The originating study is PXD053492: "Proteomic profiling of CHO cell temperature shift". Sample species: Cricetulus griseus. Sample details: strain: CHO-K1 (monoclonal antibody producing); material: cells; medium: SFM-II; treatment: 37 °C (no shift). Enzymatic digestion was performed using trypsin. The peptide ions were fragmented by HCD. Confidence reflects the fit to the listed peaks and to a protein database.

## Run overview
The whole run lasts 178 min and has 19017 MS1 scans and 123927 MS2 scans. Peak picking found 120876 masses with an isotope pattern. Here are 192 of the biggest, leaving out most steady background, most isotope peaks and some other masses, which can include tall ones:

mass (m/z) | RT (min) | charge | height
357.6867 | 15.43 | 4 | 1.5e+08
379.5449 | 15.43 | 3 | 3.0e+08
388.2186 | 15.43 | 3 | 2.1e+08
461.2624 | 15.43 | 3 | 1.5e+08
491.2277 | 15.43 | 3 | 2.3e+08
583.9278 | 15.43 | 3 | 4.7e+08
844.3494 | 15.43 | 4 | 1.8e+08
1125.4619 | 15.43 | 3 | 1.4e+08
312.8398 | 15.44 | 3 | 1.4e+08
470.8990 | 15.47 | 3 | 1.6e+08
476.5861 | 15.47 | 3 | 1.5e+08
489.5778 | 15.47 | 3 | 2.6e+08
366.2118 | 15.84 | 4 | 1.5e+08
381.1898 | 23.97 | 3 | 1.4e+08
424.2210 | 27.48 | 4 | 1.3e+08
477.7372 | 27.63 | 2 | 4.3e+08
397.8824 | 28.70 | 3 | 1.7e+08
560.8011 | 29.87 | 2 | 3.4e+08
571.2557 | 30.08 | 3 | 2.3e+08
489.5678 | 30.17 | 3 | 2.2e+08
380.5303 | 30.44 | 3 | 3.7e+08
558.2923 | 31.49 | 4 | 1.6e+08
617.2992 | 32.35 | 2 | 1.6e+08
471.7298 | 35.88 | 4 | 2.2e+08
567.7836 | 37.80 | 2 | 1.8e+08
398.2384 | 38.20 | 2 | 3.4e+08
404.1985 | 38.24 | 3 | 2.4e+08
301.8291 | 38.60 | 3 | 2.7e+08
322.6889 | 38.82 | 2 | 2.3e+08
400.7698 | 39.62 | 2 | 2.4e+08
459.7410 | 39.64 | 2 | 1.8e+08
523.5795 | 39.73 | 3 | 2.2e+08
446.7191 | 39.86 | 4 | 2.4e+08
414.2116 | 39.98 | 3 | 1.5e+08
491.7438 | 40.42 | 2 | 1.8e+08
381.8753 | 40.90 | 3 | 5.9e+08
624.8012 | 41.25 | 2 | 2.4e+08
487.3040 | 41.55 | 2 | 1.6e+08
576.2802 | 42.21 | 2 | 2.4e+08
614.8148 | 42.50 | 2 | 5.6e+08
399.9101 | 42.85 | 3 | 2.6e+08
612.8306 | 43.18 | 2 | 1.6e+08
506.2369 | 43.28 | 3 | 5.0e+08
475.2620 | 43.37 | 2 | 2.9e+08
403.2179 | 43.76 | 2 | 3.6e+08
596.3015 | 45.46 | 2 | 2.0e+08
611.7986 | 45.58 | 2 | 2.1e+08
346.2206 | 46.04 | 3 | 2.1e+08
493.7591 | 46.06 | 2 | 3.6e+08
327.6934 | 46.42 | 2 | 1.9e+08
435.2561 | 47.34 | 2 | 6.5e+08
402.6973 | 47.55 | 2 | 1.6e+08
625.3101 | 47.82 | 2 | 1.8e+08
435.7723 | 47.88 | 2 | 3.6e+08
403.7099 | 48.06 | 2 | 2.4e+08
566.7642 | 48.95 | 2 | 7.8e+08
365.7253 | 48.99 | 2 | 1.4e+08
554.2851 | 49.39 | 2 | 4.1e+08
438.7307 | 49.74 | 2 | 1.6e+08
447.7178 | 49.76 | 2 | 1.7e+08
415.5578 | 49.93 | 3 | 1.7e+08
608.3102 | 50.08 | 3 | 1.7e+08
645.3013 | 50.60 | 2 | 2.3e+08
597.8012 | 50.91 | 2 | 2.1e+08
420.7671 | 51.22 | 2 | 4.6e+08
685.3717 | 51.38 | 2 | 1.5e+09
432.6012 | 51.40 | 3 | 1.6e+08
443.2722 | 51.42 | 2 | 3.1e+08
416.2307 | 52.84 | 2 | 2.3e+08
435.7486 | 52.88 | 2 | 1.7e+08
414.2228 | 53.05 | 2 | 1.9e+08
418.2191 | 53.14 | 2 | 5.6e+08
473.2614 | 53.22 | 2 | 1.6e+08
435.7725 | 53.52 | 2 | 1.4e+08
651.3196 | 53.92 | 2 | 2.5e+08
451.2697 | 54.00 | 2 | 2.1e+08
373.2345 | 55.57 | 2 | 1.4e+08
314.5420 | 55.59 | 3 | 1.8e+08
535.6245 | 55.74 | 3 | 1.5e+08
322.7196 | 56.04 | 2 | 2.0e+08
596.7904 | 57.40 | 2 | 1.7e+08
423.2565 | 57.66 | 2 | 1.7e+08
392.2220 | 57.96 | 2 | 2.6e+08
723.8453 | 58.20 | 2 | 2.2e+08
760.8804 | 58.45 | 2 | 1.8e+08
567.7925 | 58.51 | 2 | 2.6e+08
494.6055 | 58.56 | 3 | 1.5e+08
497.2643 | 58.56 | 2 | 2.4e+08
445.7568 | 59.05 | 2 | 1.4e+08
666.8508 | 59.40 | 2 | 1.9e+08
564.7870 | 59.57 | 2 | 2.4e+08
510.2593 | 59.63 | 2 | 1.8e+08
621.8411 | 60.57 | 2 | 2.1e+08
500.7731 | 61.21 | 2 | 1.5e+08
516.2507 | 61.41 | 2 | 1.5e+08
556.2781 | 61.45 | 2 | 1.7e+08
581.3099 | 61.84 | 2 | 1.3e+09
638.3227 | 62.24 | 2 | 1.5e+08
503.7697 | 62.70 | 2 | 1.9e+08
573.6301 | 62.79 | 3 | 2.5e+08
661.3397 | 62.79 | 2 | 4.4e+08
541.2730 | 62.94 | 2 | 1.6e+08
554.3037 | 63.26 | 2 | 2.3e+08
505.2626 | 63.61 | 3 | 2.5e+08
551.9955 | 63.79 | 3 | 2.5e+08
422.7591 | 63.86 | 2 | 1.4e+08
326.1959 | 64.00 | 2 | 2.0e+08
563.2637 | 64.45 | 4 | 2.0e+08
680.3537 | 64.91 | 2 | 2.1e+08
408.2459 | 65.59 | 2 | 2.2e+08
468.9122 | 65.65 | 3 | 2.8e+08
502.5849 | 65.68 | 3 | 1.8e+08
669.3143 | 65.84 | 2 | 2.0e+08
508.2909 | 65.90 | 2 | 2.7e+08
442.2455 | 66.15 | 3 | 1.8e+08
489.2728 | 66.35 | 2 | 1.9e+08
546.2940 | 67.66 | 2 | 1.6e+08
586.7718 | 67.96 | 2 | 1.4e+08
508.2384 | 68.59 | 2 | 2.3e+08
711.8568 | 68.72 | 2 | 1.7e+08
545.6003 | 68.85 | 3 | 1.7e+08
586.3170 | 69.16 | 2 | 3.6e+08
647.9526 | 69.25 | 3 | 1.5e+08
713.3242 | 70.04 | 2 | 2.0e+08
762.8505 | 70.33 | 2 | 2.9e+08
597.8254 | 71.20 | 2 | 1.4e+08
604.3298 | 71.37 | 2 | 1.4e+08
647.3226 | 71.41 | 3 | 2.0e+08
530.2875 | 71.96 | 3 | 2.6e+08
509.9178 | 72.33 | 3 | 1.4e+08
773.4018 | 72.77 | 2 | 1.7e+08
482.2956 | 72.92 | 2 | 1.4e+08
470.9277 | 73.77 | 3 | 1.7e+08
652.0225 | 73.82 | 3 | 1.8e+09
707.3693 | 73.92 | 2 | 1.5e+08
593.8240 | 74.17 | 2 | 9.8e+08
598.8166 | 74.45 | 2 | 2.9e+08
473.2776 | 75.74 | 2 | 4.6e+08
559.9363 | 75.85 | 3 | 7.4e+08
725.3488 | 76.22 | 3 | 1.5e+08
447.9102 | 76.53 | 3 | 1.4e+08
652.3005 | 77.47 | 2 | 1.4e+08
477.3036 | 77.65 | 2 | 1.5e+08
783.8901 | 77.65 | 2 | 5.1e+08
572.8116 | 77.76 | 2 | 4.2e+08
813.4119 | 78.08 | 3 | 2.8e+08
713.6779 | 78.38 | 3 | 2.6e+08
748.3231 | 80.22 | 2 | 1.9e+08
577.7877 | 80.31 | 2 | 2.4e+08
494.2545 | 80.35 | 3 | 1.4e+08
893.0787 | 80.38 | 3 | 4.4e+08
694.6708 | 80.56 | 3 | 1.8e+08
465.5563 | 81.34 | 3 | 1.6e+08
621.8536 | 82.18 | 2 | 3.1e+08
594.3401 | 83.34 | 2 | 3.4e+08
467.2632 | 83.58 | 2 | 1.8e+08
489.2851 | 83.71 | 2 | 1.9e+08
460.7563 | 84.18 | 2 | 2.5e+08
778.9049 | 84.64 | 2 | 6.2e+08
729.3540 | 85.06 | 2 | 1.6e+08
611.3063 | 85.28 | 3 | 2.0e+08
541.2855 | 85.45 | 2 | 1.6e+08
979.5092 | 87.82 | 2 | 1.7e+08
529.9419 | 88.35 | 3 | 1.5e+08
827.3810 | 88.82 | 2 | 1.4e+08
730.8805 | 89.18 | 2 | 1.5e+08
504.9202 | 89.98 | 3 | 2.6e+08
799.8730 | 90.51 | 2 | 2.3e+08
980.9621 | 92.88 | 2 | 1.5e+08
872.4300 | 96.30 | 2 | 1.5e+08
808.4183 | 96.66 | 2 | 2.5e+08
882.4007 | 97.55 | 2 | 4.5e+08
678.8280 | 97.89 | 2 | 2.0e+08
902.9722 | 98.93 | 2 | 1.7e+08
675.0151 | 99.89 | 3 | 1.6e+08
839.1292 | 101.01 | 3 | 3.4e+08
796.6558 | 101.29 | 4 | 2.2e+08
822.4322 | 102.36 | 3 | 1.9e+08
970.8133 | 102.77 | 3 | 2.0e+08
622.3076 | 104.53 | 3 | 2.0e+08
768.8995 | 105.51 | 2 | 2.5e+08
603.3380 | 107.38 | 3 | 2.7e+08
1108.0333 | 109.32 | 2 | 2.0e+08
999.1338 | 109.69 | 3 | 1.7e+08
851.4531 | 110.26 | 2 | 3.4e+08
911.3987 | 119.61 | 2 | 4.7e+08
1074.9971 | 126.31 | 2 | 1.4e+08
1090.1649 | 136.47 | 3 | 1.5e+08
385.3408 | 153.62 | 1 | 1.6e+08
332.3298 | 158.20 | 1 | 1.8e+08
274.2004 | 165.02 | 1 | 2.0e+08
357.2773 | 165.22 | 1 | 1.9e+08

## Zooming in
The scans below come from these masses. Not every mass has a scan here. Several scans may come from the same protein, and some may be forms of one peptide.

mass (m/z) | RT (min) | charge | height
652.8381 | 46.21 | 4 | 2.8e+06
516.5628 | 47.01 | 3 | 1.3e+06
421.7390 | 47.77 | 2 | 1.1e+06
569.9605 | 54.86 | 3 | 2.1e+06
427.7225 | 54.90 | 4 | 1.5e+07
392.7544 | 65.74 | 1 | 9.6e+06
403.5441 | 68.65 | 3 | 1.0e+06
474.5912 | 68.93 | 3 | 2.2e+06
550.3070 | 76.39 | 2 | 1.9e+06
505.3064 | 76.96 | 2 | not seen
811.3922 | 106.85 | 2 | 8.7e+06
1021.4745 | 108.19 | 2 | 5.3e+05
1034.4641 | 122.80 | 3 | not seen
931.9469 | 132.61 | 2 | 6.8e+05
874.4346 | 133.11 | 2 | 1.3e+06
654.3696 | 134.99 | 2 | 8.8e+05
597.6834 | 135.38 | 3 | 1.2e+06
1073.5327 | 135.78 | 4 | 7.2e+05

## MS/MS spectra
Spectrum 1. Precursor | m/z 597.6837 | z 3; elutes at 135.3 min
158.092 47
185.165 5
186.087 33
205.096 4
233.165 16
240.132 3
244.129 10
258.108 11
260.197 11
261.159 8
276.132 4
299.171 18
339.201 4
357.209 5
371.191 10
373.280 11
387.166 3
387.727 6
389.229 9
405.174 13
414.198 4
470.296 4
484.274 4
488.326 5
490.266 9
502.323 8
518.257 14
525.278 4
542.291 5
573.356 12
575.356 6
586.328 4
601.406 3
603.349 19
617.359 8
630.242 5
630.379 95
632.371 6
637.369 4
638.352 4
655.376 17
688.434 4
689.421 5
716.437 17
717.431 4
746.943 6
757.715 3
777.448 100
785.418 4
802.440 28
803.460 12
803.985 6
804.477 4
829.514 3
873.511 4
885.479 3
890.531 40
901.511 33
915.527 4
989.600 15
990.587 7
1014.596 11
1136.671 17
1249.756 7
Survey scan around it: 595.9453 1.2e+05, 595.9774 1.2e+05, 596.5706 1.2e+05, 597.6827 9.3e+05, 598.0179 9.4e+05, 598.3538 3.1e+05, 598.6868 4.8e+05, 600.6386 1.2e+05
ID: NAIDKLFVLFGAEILK
Confidence: 99%
From: Transaldolase (TALDO1, Q8VI73)
Annotated peaks:
- y7, 777.448
- y6, 630.379
- a2, 158.092
- y8, 890.531
- b8, 901.511
- b2, 186.087
- b7, 802.440
- b3, 299.171
- y10, 1136.671
- b6, 655.376
- LF-CO internal, 233.165
- y9, 989.600
- FGAE internal, 405.174
- y5, 573.356
- y3, 373.280
- b9, 1014.596
- y2, 260.197
- GAE internal, 258.108
- GAEI internal, 371.191
- DK internal, 244.129
- y7++, 389.229
- LF internal, 261.159
- y4, 502.323
- y11, 1249.756
- y13++, 746.943
- KLFV internal, 488.326
- b5, 542.291
- y12++, 689.421
- b7-NH3, 785.418
- FG internal, 205.096
- FGA internal, 276.132
- b4, 414.198
- y8-NH3, 873.511
- b6-H2O, 637.369
- IDKL internal, 470.296
- b6-NH3, 638.352

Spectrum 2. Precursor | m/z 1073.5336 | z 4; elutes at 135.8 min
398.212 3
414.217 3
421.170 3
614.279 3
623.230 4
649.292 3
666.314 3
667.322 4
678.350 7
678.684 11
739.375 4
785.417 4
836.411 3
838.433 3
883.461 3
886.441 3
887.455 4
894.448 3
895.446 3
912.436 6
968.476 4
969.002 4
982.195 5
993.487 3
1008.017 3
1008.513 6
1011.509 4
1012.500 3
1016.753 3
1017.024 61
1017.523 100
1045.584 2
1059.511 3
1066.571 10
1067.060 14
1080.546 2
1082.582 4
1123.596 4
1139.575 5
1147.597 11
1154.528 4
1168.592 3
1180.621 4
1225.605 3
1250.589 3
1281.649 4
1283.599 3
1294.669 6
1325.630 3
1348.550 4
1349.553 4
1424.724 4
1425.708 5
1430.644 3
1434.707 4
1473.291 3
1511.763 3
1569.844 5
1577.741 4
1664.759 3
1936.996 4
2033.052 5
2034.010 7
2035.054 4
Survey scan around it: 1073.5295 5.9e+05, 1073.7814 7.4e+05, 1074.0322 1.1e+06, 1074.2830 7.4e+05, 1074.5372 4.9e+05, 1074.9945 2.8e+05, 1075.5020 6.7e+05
ID: GSTPEAAAQVVQWVSFADSDIVPPASTWVFPTLGIMHHNK
Confidence: 90%
From: Elongation factor 1-gamma (Eef1g, A0A9J7JHW4)
Annotated peaks:
- y18++ 13C, 1017.523
- y18++, 1017.024
- y10, 1147.597
- y18+++ 13C, 678.684
- y19++, 1066.571
- y18+++, 678.350
- y11, 1294.669
- b10, 912.436
- y18-NH3++, 1008.513
- y18, 2033.052
- b12, 1139.575
- y26-NH3++, 1425.708
- y21++, 1180.621
- b14, 1424.724
- b11, 1011.509
- y23++, 1281.649
- b13, 1325.630
- y3, 398.212
- b11-H2O, 993.487
- y5, 666.314
- b7, 614.279
- b10-H2O 13C, 895.446
- b10-H2O, 894.448
- SFAD internal, 421.170
- b15, 1511.763
- y18-H2O++, 1008.017
- y7, 836.411
- y5-NH3, 649.292

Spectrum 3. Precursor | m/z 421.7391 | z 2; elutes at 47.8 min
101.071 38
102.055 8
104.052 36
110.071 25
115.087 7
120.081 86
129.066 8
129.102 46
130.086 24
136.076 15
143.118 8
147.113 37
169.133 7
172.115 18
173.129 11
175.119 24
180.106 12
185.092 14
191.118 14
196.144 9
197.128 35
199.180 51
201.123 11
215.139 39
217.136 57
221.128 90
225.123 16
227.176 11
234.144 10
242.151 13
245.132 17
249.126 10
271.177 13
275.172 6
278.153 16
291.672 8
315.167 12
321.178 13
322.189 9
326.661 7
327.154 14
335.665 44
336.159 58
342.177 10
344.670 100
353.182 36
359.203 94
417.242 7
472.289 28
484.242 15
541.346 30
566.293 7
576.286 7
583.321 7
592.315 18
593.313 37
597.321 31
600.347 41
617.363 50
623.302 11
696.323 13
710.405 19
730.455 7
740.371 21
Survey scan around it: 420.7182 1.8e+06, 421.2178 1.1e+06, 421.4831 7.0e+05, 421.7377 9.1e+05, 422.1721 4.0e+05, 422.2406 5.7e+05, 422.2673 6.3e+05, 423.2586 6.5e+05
ID: EIQIPSR
Confidence: 95%
From: Vacuolar protein sorting 13C (A0A8C2M076)
Annotated peaks:
- y3, 359.203
- y5, 600.347
- a2, 215.139
- Imm-Q, 101.071
- b3-H2O, 353.182
- y4, 472.289
- y1, 175.119
- b2-H2O, 225.123
- y3-NH3, 342.177
- a1, 102.055
- y5-H2O++, 291.672
- y5-NH3, 583.321

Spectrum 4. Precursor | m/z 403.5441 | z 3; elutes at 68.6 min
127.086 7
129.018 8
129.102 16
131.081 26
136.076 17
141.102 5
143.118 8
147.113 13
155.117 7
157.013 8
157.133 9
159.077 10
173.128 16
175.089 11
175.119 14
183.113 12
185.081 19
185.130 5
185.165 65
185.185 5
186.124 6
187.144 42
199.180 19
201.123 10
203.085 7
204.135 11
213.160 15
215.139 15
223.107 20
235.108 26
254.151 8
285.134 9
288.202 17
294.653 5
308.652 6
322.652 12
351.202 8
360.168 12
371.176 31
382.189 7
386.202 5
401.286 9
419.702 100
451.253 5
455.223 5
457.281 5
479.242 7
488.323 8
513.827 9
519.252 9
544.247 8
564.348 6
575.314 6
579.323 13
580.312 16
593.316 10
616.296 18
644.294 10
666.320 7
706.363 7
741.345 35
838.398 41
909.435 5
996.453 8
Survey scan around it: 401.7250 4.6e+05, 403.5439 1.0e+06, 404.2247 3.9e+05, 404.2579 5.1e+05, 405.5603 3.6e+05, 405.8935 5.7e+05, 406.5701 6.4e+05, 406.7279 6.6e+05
ID: VLSAPPHFHFG
Confidence: 99%
From: Elongation factor 1-gamma (Eef1g, A0A9J7JHW4)
Annotated peaks:
- y7++, 419.702
- a2, 185.165
- y7, 838.398
- y6, 741.345
- y6++, 371.176
- y2, 223.107
- PPHFH internal, 616.296
- b2, 213.160
- y5++, 322.652
- y3, 360.168
- y5, 644.294
- PHF internal, 382.189
- PPHF internal, 479.242
- y8, 909.435
- y8++, 455.223

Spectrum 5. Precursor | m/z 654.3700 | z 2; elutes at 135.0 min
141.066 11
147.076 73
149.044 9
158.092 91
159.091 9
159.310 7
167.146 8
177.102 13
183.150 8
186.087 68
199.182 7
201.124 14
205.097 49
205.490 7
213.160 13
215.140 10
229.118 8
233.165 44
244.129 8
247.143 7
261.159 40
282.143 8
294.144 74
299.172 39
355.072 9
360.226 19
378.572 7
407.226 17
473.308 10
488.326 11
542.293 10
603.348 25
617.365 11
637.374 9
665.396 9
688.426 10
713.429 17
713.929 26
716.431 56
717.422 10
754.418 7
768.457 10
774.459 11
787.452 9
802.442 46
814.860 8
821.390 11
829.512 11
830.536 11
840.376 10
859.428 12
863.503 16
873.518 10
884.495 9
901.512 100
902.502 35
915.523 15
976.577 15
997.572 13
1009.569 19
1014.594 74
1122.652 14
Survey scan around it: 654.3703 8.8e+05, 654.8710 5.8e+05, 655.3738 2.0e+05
Compared with scan 1, the neutral mass is about 483.30 Da lighter. Shared peaks include scan 1's b2, b3, b5, b7, b8 and b9. Moved by the same mass: that scan's y6 to 147.076 (y2 here), y7 to 294.144 (y3 here), y8 to 407.226 (y4 here).
ID: NAIDKLFVLFGA
Confidence: 99%
From: Transaldolase (TALDO1, Q8VI73)
Annotated peaks:
- b8, 901.512
- a2, 158.092
- y3, 294.144
- b9, 1014.594
- y2, 147.076
- b2, 186.087
- FG internal, 205.097
- b7, 802.442
- LF-CO internal, 233.165
- LF internal, 261.159
- b3, 299.172
- y9, 1009.569
- LFV internal, 360.226
- y4, 407.226
- y10, 1122.652
- ID-CO internal, 201.124
- b9-NH3, 997.572
- VL internal, 213.160
- FG-CO internal, 177.102
- a8, 873.518
- LFVL internal, 473.308
- b5, 542.293
- ID internal, 229.118
- DK internal, 244.129
- b3-NH3, 282.143
- FV internal, 247.143

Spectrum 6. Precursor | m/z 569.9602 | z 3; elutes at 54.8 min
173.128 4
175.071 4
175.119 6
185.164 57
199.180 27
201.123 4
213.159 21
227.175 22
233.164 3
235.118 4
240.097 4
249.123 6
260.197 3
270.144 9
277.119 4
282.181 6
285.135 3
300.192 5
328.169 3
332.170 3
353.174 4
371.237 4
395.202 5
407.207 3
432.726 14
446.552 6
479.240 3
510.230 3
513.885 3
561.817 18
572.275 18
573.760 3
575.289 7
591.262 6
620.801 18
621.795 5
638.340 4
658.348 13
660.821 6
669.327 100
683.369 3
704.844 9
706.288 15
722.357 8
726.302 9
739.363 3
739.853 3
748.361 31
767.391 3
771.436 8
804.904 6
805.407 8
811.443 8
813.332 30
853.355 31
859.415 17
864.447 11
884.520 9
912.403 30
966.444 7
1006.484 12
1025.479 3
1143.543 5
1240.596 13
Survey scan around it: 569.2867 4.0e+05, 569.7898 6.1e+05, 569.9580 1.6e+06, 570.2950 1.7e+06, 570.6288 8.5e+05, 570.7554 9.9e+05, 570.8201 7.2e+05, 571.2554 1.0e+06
Against scan 4, this peptide measures about 499.25 Da heavier. Recurring here: scan 4's b2. Moved by the same mass, divided by the ion's charge: scan 4's y2 to 722.357 (y6 here), y3 to 859.415 (y7 here), y5 to 1143.543 (y9 here), y5++ to 572.275 (y9++ here), y6 to 1240.596 (y10 here).
ID: VLSAPPHFHFGQTNR
Confidence: 99%
From: Elongation factor 1-gamma (Eef1g, A0A9J7JHW4)
Annotated peaks:
- y11++, 669.327
- a2, 185.164
- y13++, 748.361
- b2, 213.159
- y10++, 620.801
- y9++, 572.275
- y7, 859.415
- y10, 1240.596
- y8, 1006.484
- y12++, 704.844
- y6, 722.357
- y14++ 13C, 805.407
- y5, 575.289
- b3-H2O, 282.181
- y1, 175.119
- y14++, 804.904
- y9, 1143.543
- b3, 300.192
- PH internal, 235.118
- LS internal, 201.123
- LS-CO internal, 173.128
- HF internal, 285.135
- PPHF internal, 479.240
- PPH internal, 332.170
- y13-H2O++, 739.363
- y13-NH3++, 739.853
Probable second peptide in the scan: LLVSSEDYGR (2+, m/z 569.79): b2 227.175, y3 395.202, y4 510.230, y6 726.302, y7 813.332, y8 912.403

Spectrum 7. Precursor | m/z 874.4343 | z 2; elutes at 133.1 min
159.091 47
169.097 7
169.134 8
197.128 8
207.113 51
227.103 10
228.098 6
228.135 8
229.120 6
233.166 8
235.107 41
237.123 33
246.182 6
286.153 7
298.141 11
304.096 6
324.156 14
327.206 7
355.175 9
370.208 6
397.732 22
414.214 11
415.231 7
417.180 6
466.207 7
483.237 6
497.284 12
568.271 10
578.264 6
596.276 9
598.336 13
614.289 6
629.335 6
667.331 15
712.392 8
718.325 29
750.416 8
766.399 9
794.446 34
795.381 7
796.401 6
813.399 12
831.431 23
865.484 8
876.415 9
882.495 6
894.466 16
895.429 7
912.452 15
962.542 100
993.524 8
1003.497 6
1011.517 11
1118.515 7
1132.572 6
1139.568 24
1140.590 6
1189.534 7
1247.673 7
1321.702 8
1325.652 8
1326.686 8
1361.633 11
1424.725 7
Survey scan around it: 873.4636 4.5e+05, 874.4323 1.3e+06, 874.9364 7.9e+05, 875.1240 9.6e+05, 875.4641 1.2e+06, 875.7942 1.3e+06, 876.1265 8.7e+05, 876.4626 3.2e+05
Against scan 2, the neutral mass is about 2543.25 Da lighter. Recurring here: scan 2's b7, b10, b11, b12, b13 and b14.
ID: GSTPEAAAQVVQWVSFA
Confidence: 90%
From: Elongation factor 1-gamma (Eef1g, A0A9J7JHW4)
Annotated peaks:
- Imm-W, 159.091
- y2, 237.123
- b12, 1139.568
- b10, 912.452
- y3, 324.156
- VQW internal, 414.214
- b11, 1011.517
- PEA internal, 298.141
- PEAAAQ internal, 568.271
- b7-H2O, 596.276
- b13, 1325.652
- QVV internal, 327.206
- b14, 1424.725
- b10-NH3, 895.429
- b3-H2O, 228.098
- b7, 614.289
- AAQV internal, 370.208

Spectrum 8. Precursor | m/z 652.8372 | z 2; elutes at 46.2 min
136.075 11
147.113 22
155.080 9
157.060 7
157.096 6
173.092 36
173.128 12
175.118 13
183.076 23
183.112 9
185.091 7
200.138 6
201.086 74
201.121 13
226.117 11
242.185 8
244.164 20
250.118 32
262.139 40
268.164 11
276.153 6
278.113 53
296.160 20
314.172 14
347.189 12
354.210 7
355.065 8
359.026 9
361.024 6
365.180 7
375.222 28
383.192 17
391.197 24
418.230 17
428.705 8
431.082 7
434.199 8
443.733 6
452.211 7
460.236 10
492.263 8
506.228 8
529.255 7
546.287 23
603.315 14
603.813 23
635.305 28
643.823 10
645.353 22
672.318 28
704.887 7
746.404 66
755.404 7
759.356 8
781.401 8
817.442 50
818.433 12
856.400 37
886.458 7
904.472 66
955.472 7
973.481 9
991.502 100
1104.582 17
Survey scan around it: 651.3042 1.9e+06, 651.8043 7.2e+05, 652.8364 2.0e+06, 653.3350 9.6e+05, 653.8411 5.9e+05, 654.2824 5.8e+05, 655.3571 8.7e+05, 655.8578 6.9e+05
ID: EALSSATVQAAEK
Confidence: 99%
From: Vacuolar protein sorting 13C (A0A8C2M076)
Annotated peaks:
- y10, 991.502
- b2, 201.086
- y7, 746.404
- y9, 904.472
- y8, 817.442
- a2, 173.092
- b2-H2O, 183.076
- y5, 546.287
- y1, 147.113
- y6, 645.353
- b3-H2O, 296.160
- y4, 418.230
- y11, 1104.582
- b4-H2O, 383.192
- b3, 314.172
- LS internal, 201.121
- LS-CO internal, 173.128
- y3, 347.189
- prec-H2O++, 643.823
- LS-H2O internal, 183.112
- y10-H2O, 973.481
- y5-NH3, 529.255
- y9-H2O, 886.458
- y2, 276.153
- y9-H2O++, 443.733

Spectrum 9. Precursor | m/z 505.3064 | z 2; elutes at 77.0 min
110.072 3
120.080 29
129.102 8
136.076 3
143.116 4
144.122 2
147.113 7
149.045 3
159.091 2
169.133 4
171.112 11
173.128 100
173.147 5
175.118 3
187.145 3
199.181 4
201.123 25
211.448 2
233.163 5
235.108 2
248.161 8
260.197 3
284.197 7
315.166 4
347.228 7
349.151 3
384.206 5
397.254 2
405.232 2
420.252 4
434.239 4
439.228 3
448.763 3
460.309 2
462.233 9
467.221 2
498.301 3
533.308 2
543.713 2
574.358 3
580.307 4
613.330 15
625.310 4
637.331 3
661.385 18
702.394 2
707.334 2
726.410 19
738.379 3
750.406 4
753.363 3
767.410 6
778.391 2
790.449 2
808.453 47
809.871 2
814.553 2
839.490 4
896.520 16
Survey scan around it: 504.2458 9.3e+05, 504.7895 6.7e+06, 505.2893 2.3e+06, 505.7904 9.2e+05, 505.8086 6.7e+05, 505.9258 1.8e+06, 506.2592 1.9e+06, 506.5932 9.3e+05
ID: LGLLDTHLK
Confidence: 99%
From: Elongation factor 1-gamma (Eef1g, A0A9J7JHW4)
Annotated peaks:
- y6, 726.410
- y8, 896.520
- y5, 613.330
- b2, 171.112
- y1-H2O, 129.102
- y1, 147.113
- b3, 284.197
- y7++, 420.252
- b7, 750.406
- y7, 839.490
- a2, 143.116
- y8++, 448.763
- y4, 498.301
- Imm-H, 110.072
- y2, 260.197
- LDTH internal, 467.221
- y3, 397.254

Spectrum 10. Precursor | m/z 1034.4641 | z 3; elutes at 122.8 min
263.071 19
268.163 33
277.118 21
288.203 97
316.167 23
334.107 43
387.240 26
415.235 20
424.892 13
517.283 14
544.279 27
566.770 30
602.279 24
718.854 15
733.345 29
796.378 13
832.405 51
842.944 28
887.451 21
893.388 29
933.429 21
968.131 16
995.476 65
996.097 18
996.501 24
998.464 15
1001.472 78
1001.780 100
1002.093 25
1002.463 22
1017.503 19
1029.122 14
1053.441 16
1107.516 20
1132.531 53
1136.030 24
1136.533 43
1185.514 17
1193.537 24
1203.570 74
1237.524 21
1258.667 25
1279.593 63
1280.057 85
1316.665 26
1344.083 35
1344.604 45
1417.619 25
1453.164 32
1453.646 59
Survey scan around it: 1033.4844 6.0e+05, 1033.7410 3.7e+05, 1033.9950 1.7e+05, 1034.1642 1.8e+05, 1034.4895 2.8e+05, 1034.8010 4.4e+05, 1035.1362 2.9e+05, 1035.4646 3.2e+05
ID: VPAFEGDDGFCVFESNAIAHYVSNEDLR
Confidence: 99%
From: Elongation factor 1-gamma (Eef1g, A0A9J7JHW4)
Annotated peaks:
- y2, 288.203
- y10, 1203.570
- y8, 995.476
- y9, 1132.531
- y7, 832.405
- y20++ 13C, 1136.533
- y24++, 1344.083
- b3, 268.163
- y26++, 1453.164
- y9++, 566.770
- y6, 733.345
- b5, 544.279
- y11, 1316.665
- a4, 387.240
- y25++, 1417.619
- y21++, 1193.537
- y20++, 1136.030
- PAF internal, 316.167
- FE internal, 277.118
- b12, 1237.524
- y19++, 1107.516
- b4, 415.235

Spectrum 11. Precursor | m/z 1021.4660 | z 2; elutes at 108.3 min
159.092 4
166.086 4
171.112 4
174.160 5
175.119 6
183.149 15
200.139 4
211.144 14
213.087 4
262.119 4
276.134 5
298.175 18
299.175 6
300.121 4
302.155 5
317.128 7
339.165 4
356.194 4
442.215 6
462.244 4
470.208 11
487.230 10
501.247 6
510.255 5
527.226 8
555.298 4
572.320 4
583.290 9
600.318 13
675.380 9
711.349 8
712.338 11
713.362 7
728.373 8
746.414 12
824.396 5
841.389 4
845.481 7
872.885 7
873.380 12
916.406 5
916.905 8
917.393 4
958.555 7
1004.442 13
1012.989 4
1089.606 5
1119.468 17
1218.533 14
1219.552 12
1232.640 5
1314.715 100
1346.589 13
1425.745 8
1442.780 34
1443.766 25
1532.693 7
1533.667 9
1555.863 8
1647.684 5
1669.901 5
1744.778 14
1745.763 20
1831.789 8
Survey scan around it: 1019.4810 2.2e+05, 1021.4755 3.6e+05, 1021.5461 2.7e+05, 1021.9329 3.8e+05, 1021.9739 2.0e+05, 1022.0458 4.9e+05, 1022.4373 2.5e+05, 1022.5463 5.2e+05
ID: PLSPDWQVDYESYTWR
Confidence: 99%
From: Elongation factor 1-gamma (Eef1g, A0A9J7JHW4)
Annotated peaks:
- b3, 298.175
- y8, 1119.468
- a2, 183.149
- y13, 1744.778
- y9, 1218.533
- b2, 211.144
- y7, 1004.442
- y10, 1346.589
- y13++ 13C, 873.380
- y5, 712.338
- y14++ 13C, 916.905
- PDWQ internal, 527.226
- y14, 1831.789
- y11, 1532.693
- y13++, 872.885
- y1, 175.119
- b7, 824.396
- b5, 510.255
- y14++, 916.406
- y12, 1647.684
- y6, 841.389
- y3, 462.244
- Imm-W, 159.092

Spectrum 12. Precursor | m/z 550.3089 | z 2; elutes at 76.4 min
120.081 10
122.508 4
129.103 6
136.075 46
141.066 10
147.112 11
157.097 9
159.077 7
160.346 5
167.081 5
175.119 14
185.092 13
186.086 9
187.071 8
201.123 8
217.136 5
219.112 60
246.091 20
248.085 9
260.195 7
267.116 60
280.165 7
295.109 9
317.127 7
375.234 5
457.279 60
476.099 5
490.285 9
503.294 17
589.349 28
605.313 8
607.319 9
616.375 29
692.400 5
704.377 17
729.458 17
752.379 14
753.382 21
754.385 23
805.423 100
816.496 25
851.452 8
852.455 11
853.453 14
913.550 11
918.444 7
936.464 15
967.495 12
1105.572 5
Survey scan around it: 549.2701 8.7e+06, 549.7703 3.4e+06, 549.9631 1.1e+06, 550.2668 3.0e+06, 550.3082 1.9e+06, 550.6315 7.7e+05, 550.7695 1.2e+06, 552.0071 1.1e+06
ID: ADPSILQSLR
Confidence: 99%
From: Coiled-coil domain-containing protein 93 (Ccdc93, G3H5F2)
Annotated peaks:
- y8++, 457.279
- y5, 616.375
- y7, 816.496
- y6, 729.458
- y4, 503.294
- y1, 175.119
- y8, 913.550
- b2, 187.071
- a2, 159.077
- y3, 375.234

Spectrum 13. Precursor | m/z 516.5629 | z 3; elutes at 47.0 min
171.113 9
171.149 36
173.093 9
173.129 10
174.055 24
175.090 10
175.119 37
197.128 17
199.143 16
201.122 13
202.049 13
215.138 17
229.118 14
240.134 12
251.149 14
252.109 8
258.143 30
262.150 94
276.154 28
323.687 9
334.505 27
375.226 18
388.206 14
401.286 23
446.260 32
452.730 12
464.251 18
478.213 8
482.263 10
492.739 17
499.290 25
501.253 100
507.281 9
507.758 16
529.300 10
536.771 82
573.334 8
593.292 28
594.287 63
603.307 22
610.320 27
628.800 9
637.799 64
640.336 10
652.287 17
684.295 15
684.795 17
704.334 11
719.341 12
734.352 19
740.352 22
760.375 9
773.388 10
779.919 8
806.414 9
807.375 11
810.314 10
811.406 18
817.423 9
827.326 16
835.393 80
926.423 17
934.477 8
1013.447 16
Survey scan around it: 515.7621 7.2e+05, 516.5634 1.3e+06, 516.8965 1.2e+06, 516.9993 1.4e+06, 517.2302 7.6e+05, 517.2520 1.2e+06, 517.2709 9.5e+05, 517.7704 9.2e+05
ID: W(diox)LHNEDQM(ox)AVEK
Confidence: 40%
Could also be: another sequence or form 60%
From: a variant or close relative of Transaldolase (TALDO1, Q8VI73), if the peptide is right
Annotated peaks:
- y4, 446.260
- y2-H2O, 258.143
- y5, 593.292
- y2, 276.154
- y3, 375.226
- b6, 827.326
- y6-NH3, 704.334
- b6-NH3, 810.314
- y5-CH4SO, 529.300

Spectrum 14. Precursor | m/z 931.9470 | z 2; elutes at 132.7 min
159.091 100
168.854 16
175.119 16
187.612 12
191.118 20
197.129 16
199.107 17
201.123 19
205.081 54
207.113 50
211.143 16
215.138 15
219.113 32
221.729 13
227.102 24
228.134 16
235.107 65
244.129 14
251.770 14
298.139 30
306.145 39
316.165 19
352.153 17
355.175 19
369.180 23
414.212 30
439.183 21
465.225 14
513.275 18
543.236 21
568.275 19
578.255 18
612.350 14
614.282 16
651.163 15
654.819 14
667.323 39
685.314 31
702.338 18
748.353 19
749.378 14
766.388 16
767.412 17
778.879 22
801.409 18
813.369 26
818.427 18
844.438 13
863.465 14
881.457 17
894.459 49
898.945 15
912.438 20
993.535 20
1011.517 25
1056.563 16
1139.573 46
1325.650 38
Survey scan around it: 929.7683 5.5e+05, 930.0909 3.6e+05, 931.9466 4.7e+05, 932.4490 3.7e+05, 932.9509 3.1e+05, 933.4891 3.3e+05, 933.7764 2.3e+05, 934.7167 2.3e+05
Relative to scan 7, the neutral mass is about 115.03 Da heavier. Shared peaks include scan 7's b7, b10, b11, b12 and b13. Shifted by that mass: scan 7's y2 to 352.153 (y3 here), y3 to 439.183 (y4 here).
ID: GSTPEAAAQVVQWVSFAD
Confidence: 99%
From: Elongation factor 1-gamma (Eef1g, A0A9J7JHW4)
Annotated peaks:
- Imm-W, 159.091
- y2, 205.081
- b12, 1139.573
- SFA internal, 306.145
- b13, 1325.650
- b8, 685.314
- PEA internal, 298.139
- VQW internal, 414.212
- b9, 813.369
- b11, 1011.517
- PEAA internal, 369.180
- y4, 439.183
- b6, 543.236
- b10, 912.438
- PEAAAQ internal, 568.275
- y3, 352.153
- b7, 614.282

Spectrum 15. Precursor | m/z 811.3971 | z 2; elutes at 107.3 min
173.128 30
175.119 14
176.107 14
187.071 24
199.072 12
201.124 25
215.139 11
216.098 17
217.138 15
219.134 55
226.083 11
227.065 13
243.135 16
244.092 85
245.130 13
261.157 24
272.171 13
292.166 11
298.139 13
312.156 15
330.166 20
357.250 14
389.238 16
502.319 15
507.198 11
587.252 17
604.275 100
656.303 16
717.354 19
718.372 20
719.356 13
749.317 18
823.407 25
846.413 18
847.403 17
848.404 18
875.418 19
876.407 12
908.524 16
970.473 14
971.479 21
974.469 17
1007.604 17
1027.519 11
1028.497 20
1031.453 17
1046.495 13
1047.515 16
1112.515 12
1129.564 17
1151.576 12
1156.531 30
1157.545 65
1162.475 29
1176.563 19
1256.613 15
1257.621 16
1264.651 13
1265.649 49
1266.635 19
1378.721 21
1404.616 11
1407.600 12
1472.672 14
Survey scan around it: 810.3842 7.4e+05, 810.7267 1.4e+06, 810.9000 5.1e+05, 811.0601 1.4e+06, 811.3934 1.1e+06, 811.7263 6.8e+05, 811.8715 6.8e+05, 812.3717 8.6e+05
ID: DQLNDQ(deam)YLELLEK
Confidence: 50%
Could also be: DQLN(deam)DQYLELLEK 5%; another sequence or form 45%
The doubt is over which residue is modified.
From: Coiled-coil domain-containing protein 93 (Ccdc93, G3H5F2), if the peptide is right
Annotated peaks, taking the likeliest candidate:
- b2, 244.092
- y10, 1265.649
- y11, 1378.721
- a2, 216.098
- y3, 389.238
- y4, 502.319
- b2-NH3, 227.065
- y9, 1151.576
- b2-H2O, 226.083

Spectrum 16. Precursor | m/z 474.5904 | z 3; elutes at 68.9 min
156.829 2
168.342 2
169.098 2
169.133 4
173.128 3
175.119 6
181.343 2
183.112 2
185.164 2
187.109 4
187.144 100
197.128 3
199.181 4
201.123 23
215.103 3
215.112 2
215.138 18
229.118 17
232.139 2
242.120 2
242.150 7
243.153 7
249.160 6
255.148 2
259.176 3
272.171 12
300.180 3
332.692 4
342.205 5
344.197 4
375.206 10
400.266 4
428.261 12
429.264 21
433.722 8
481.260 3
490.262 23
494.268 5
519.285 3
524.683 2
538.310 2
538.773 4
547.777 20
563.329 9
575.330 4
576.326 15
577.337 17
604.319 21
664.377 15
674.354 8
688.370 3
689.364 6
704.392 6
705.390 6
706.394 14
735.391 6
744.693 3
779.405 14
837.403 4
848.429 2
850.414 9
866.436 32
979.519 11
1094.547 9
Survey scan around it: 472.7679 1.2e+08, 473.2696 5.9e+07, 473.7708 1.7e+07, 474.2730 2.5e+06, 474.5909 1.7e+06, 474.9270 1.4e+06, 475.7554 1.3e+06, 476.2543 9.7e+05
ID: TIIDLSDTYKPR
Confidence: 99%
From: Coiled-coil domain-containing protein 93 (Ccdc93, G3H5F2)
Annotated peaks:
- a2, 187.144
- y7, 866.436
- y8++, 490.262
- LS internal, 201.123
- y10++, 604.319
- y9++, 547.777
- b2, 215.138
- ID internal, 229.118
- y5, 664.377
- y6, 779.405
- y2, 272.171
- y8, 979.519
- y9, 1094.547
- y4, 563.329
- y7++, 433.722
- y1, 175.119
- IID internal, 342.205
- y3, 400.266
- y9-H2O++, 538.773
- y5++, 332.692
- b2-H2O, 197.128
- y8-H2O++, 481.260
- LS-CO internal, 173.128
- y7-H2O, 848.429
- y2-NH3, 255.148
- LS-H2O internal, 183.112

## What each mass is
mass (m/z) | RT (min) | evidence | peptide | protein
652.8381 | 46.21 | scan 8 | EALSSATVQAAEK | Vacuolar protein sorting 13C (A0A8C2M076)
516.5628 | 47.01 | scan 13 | W(diox)LHNEDQM(ox)AVEK (only a guess) | a variant or close relative of TALDO1, if the peptide is right
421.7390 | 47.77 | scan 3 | EIQIPSR | Vacuolar protein sorting 13C (A0A8C2M076)
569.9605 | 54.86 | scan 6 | VLSAPPHFHFGQTNR | Eef1g
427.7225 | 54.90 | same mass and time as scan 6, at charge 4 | VLSAPPHFHFGQTNR | Eef1g
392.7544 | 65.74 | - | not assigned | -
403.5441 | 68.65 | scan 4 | VLSAPPHFHFG | Eef1g
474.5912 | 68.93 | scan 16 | TIIDLSDTYKPR | Ccdc93
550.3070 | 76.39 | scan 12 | ADPSILQSLR | Ccdc93
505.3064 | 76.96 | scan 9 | LGLLDTHLK | Eef1g
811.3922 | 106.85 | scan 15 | DQLNDQ(deam)YLELLEK (uncertain) | Ccdc93, if the peptide is right
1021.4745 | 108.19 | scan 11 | PLSPDWQVDYESYTWR | Eef1g
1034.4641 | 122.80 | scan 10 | VPAFEGDDGFCVFESNAIAHYVSNEDLR | Eef1g
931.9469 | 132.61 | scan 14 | GSTPEAAAQVVQWVSFAD | Eef1g
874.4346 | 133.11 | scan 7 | GSTPEAAAQVVQWVSFA | Eef1g
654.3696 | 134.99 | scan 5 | NAIDKLFVLFGA | TALDO1
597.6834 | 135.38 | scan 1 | NAIDKLFVLFGAEILK | TALDO1
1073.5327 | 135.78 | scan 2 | GSTPEAAAQVVQWVSFADSDIVPPASTWVFPTLGIMHHNK | Eef1g

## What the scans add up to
- Scans 1 and 5: 2 peptides of Transaldolase (TALDO1, Q8VI73). These scans cover residues 82-97 of its 337 residues. Scan 13 may belong here too.
- Scans 2, 4, 6, 7, 9, 10, 11 and 14: 8 peptides of Elongation factor 1-gamma (Eef1g, A0A9J7JHW4). These scans cover residues 31-45, 58-125, 139-147 and 385-400 of its 437 residues.
- Scans 3 and 8: 2 peptides of Vacuolar protein sorting 13C (A0A8C2M076). These scans cover residues 1720-1732 and 2066-2072 of its 3742 residues.
- Scans 12 and 16: 2 peptides of Coiled-coil domain-containing protein 93 (Ccdc93, G3H5F2). These scans cover residues 168-179 and 378-387 of its 627 residues. Scan 15 may belong here too.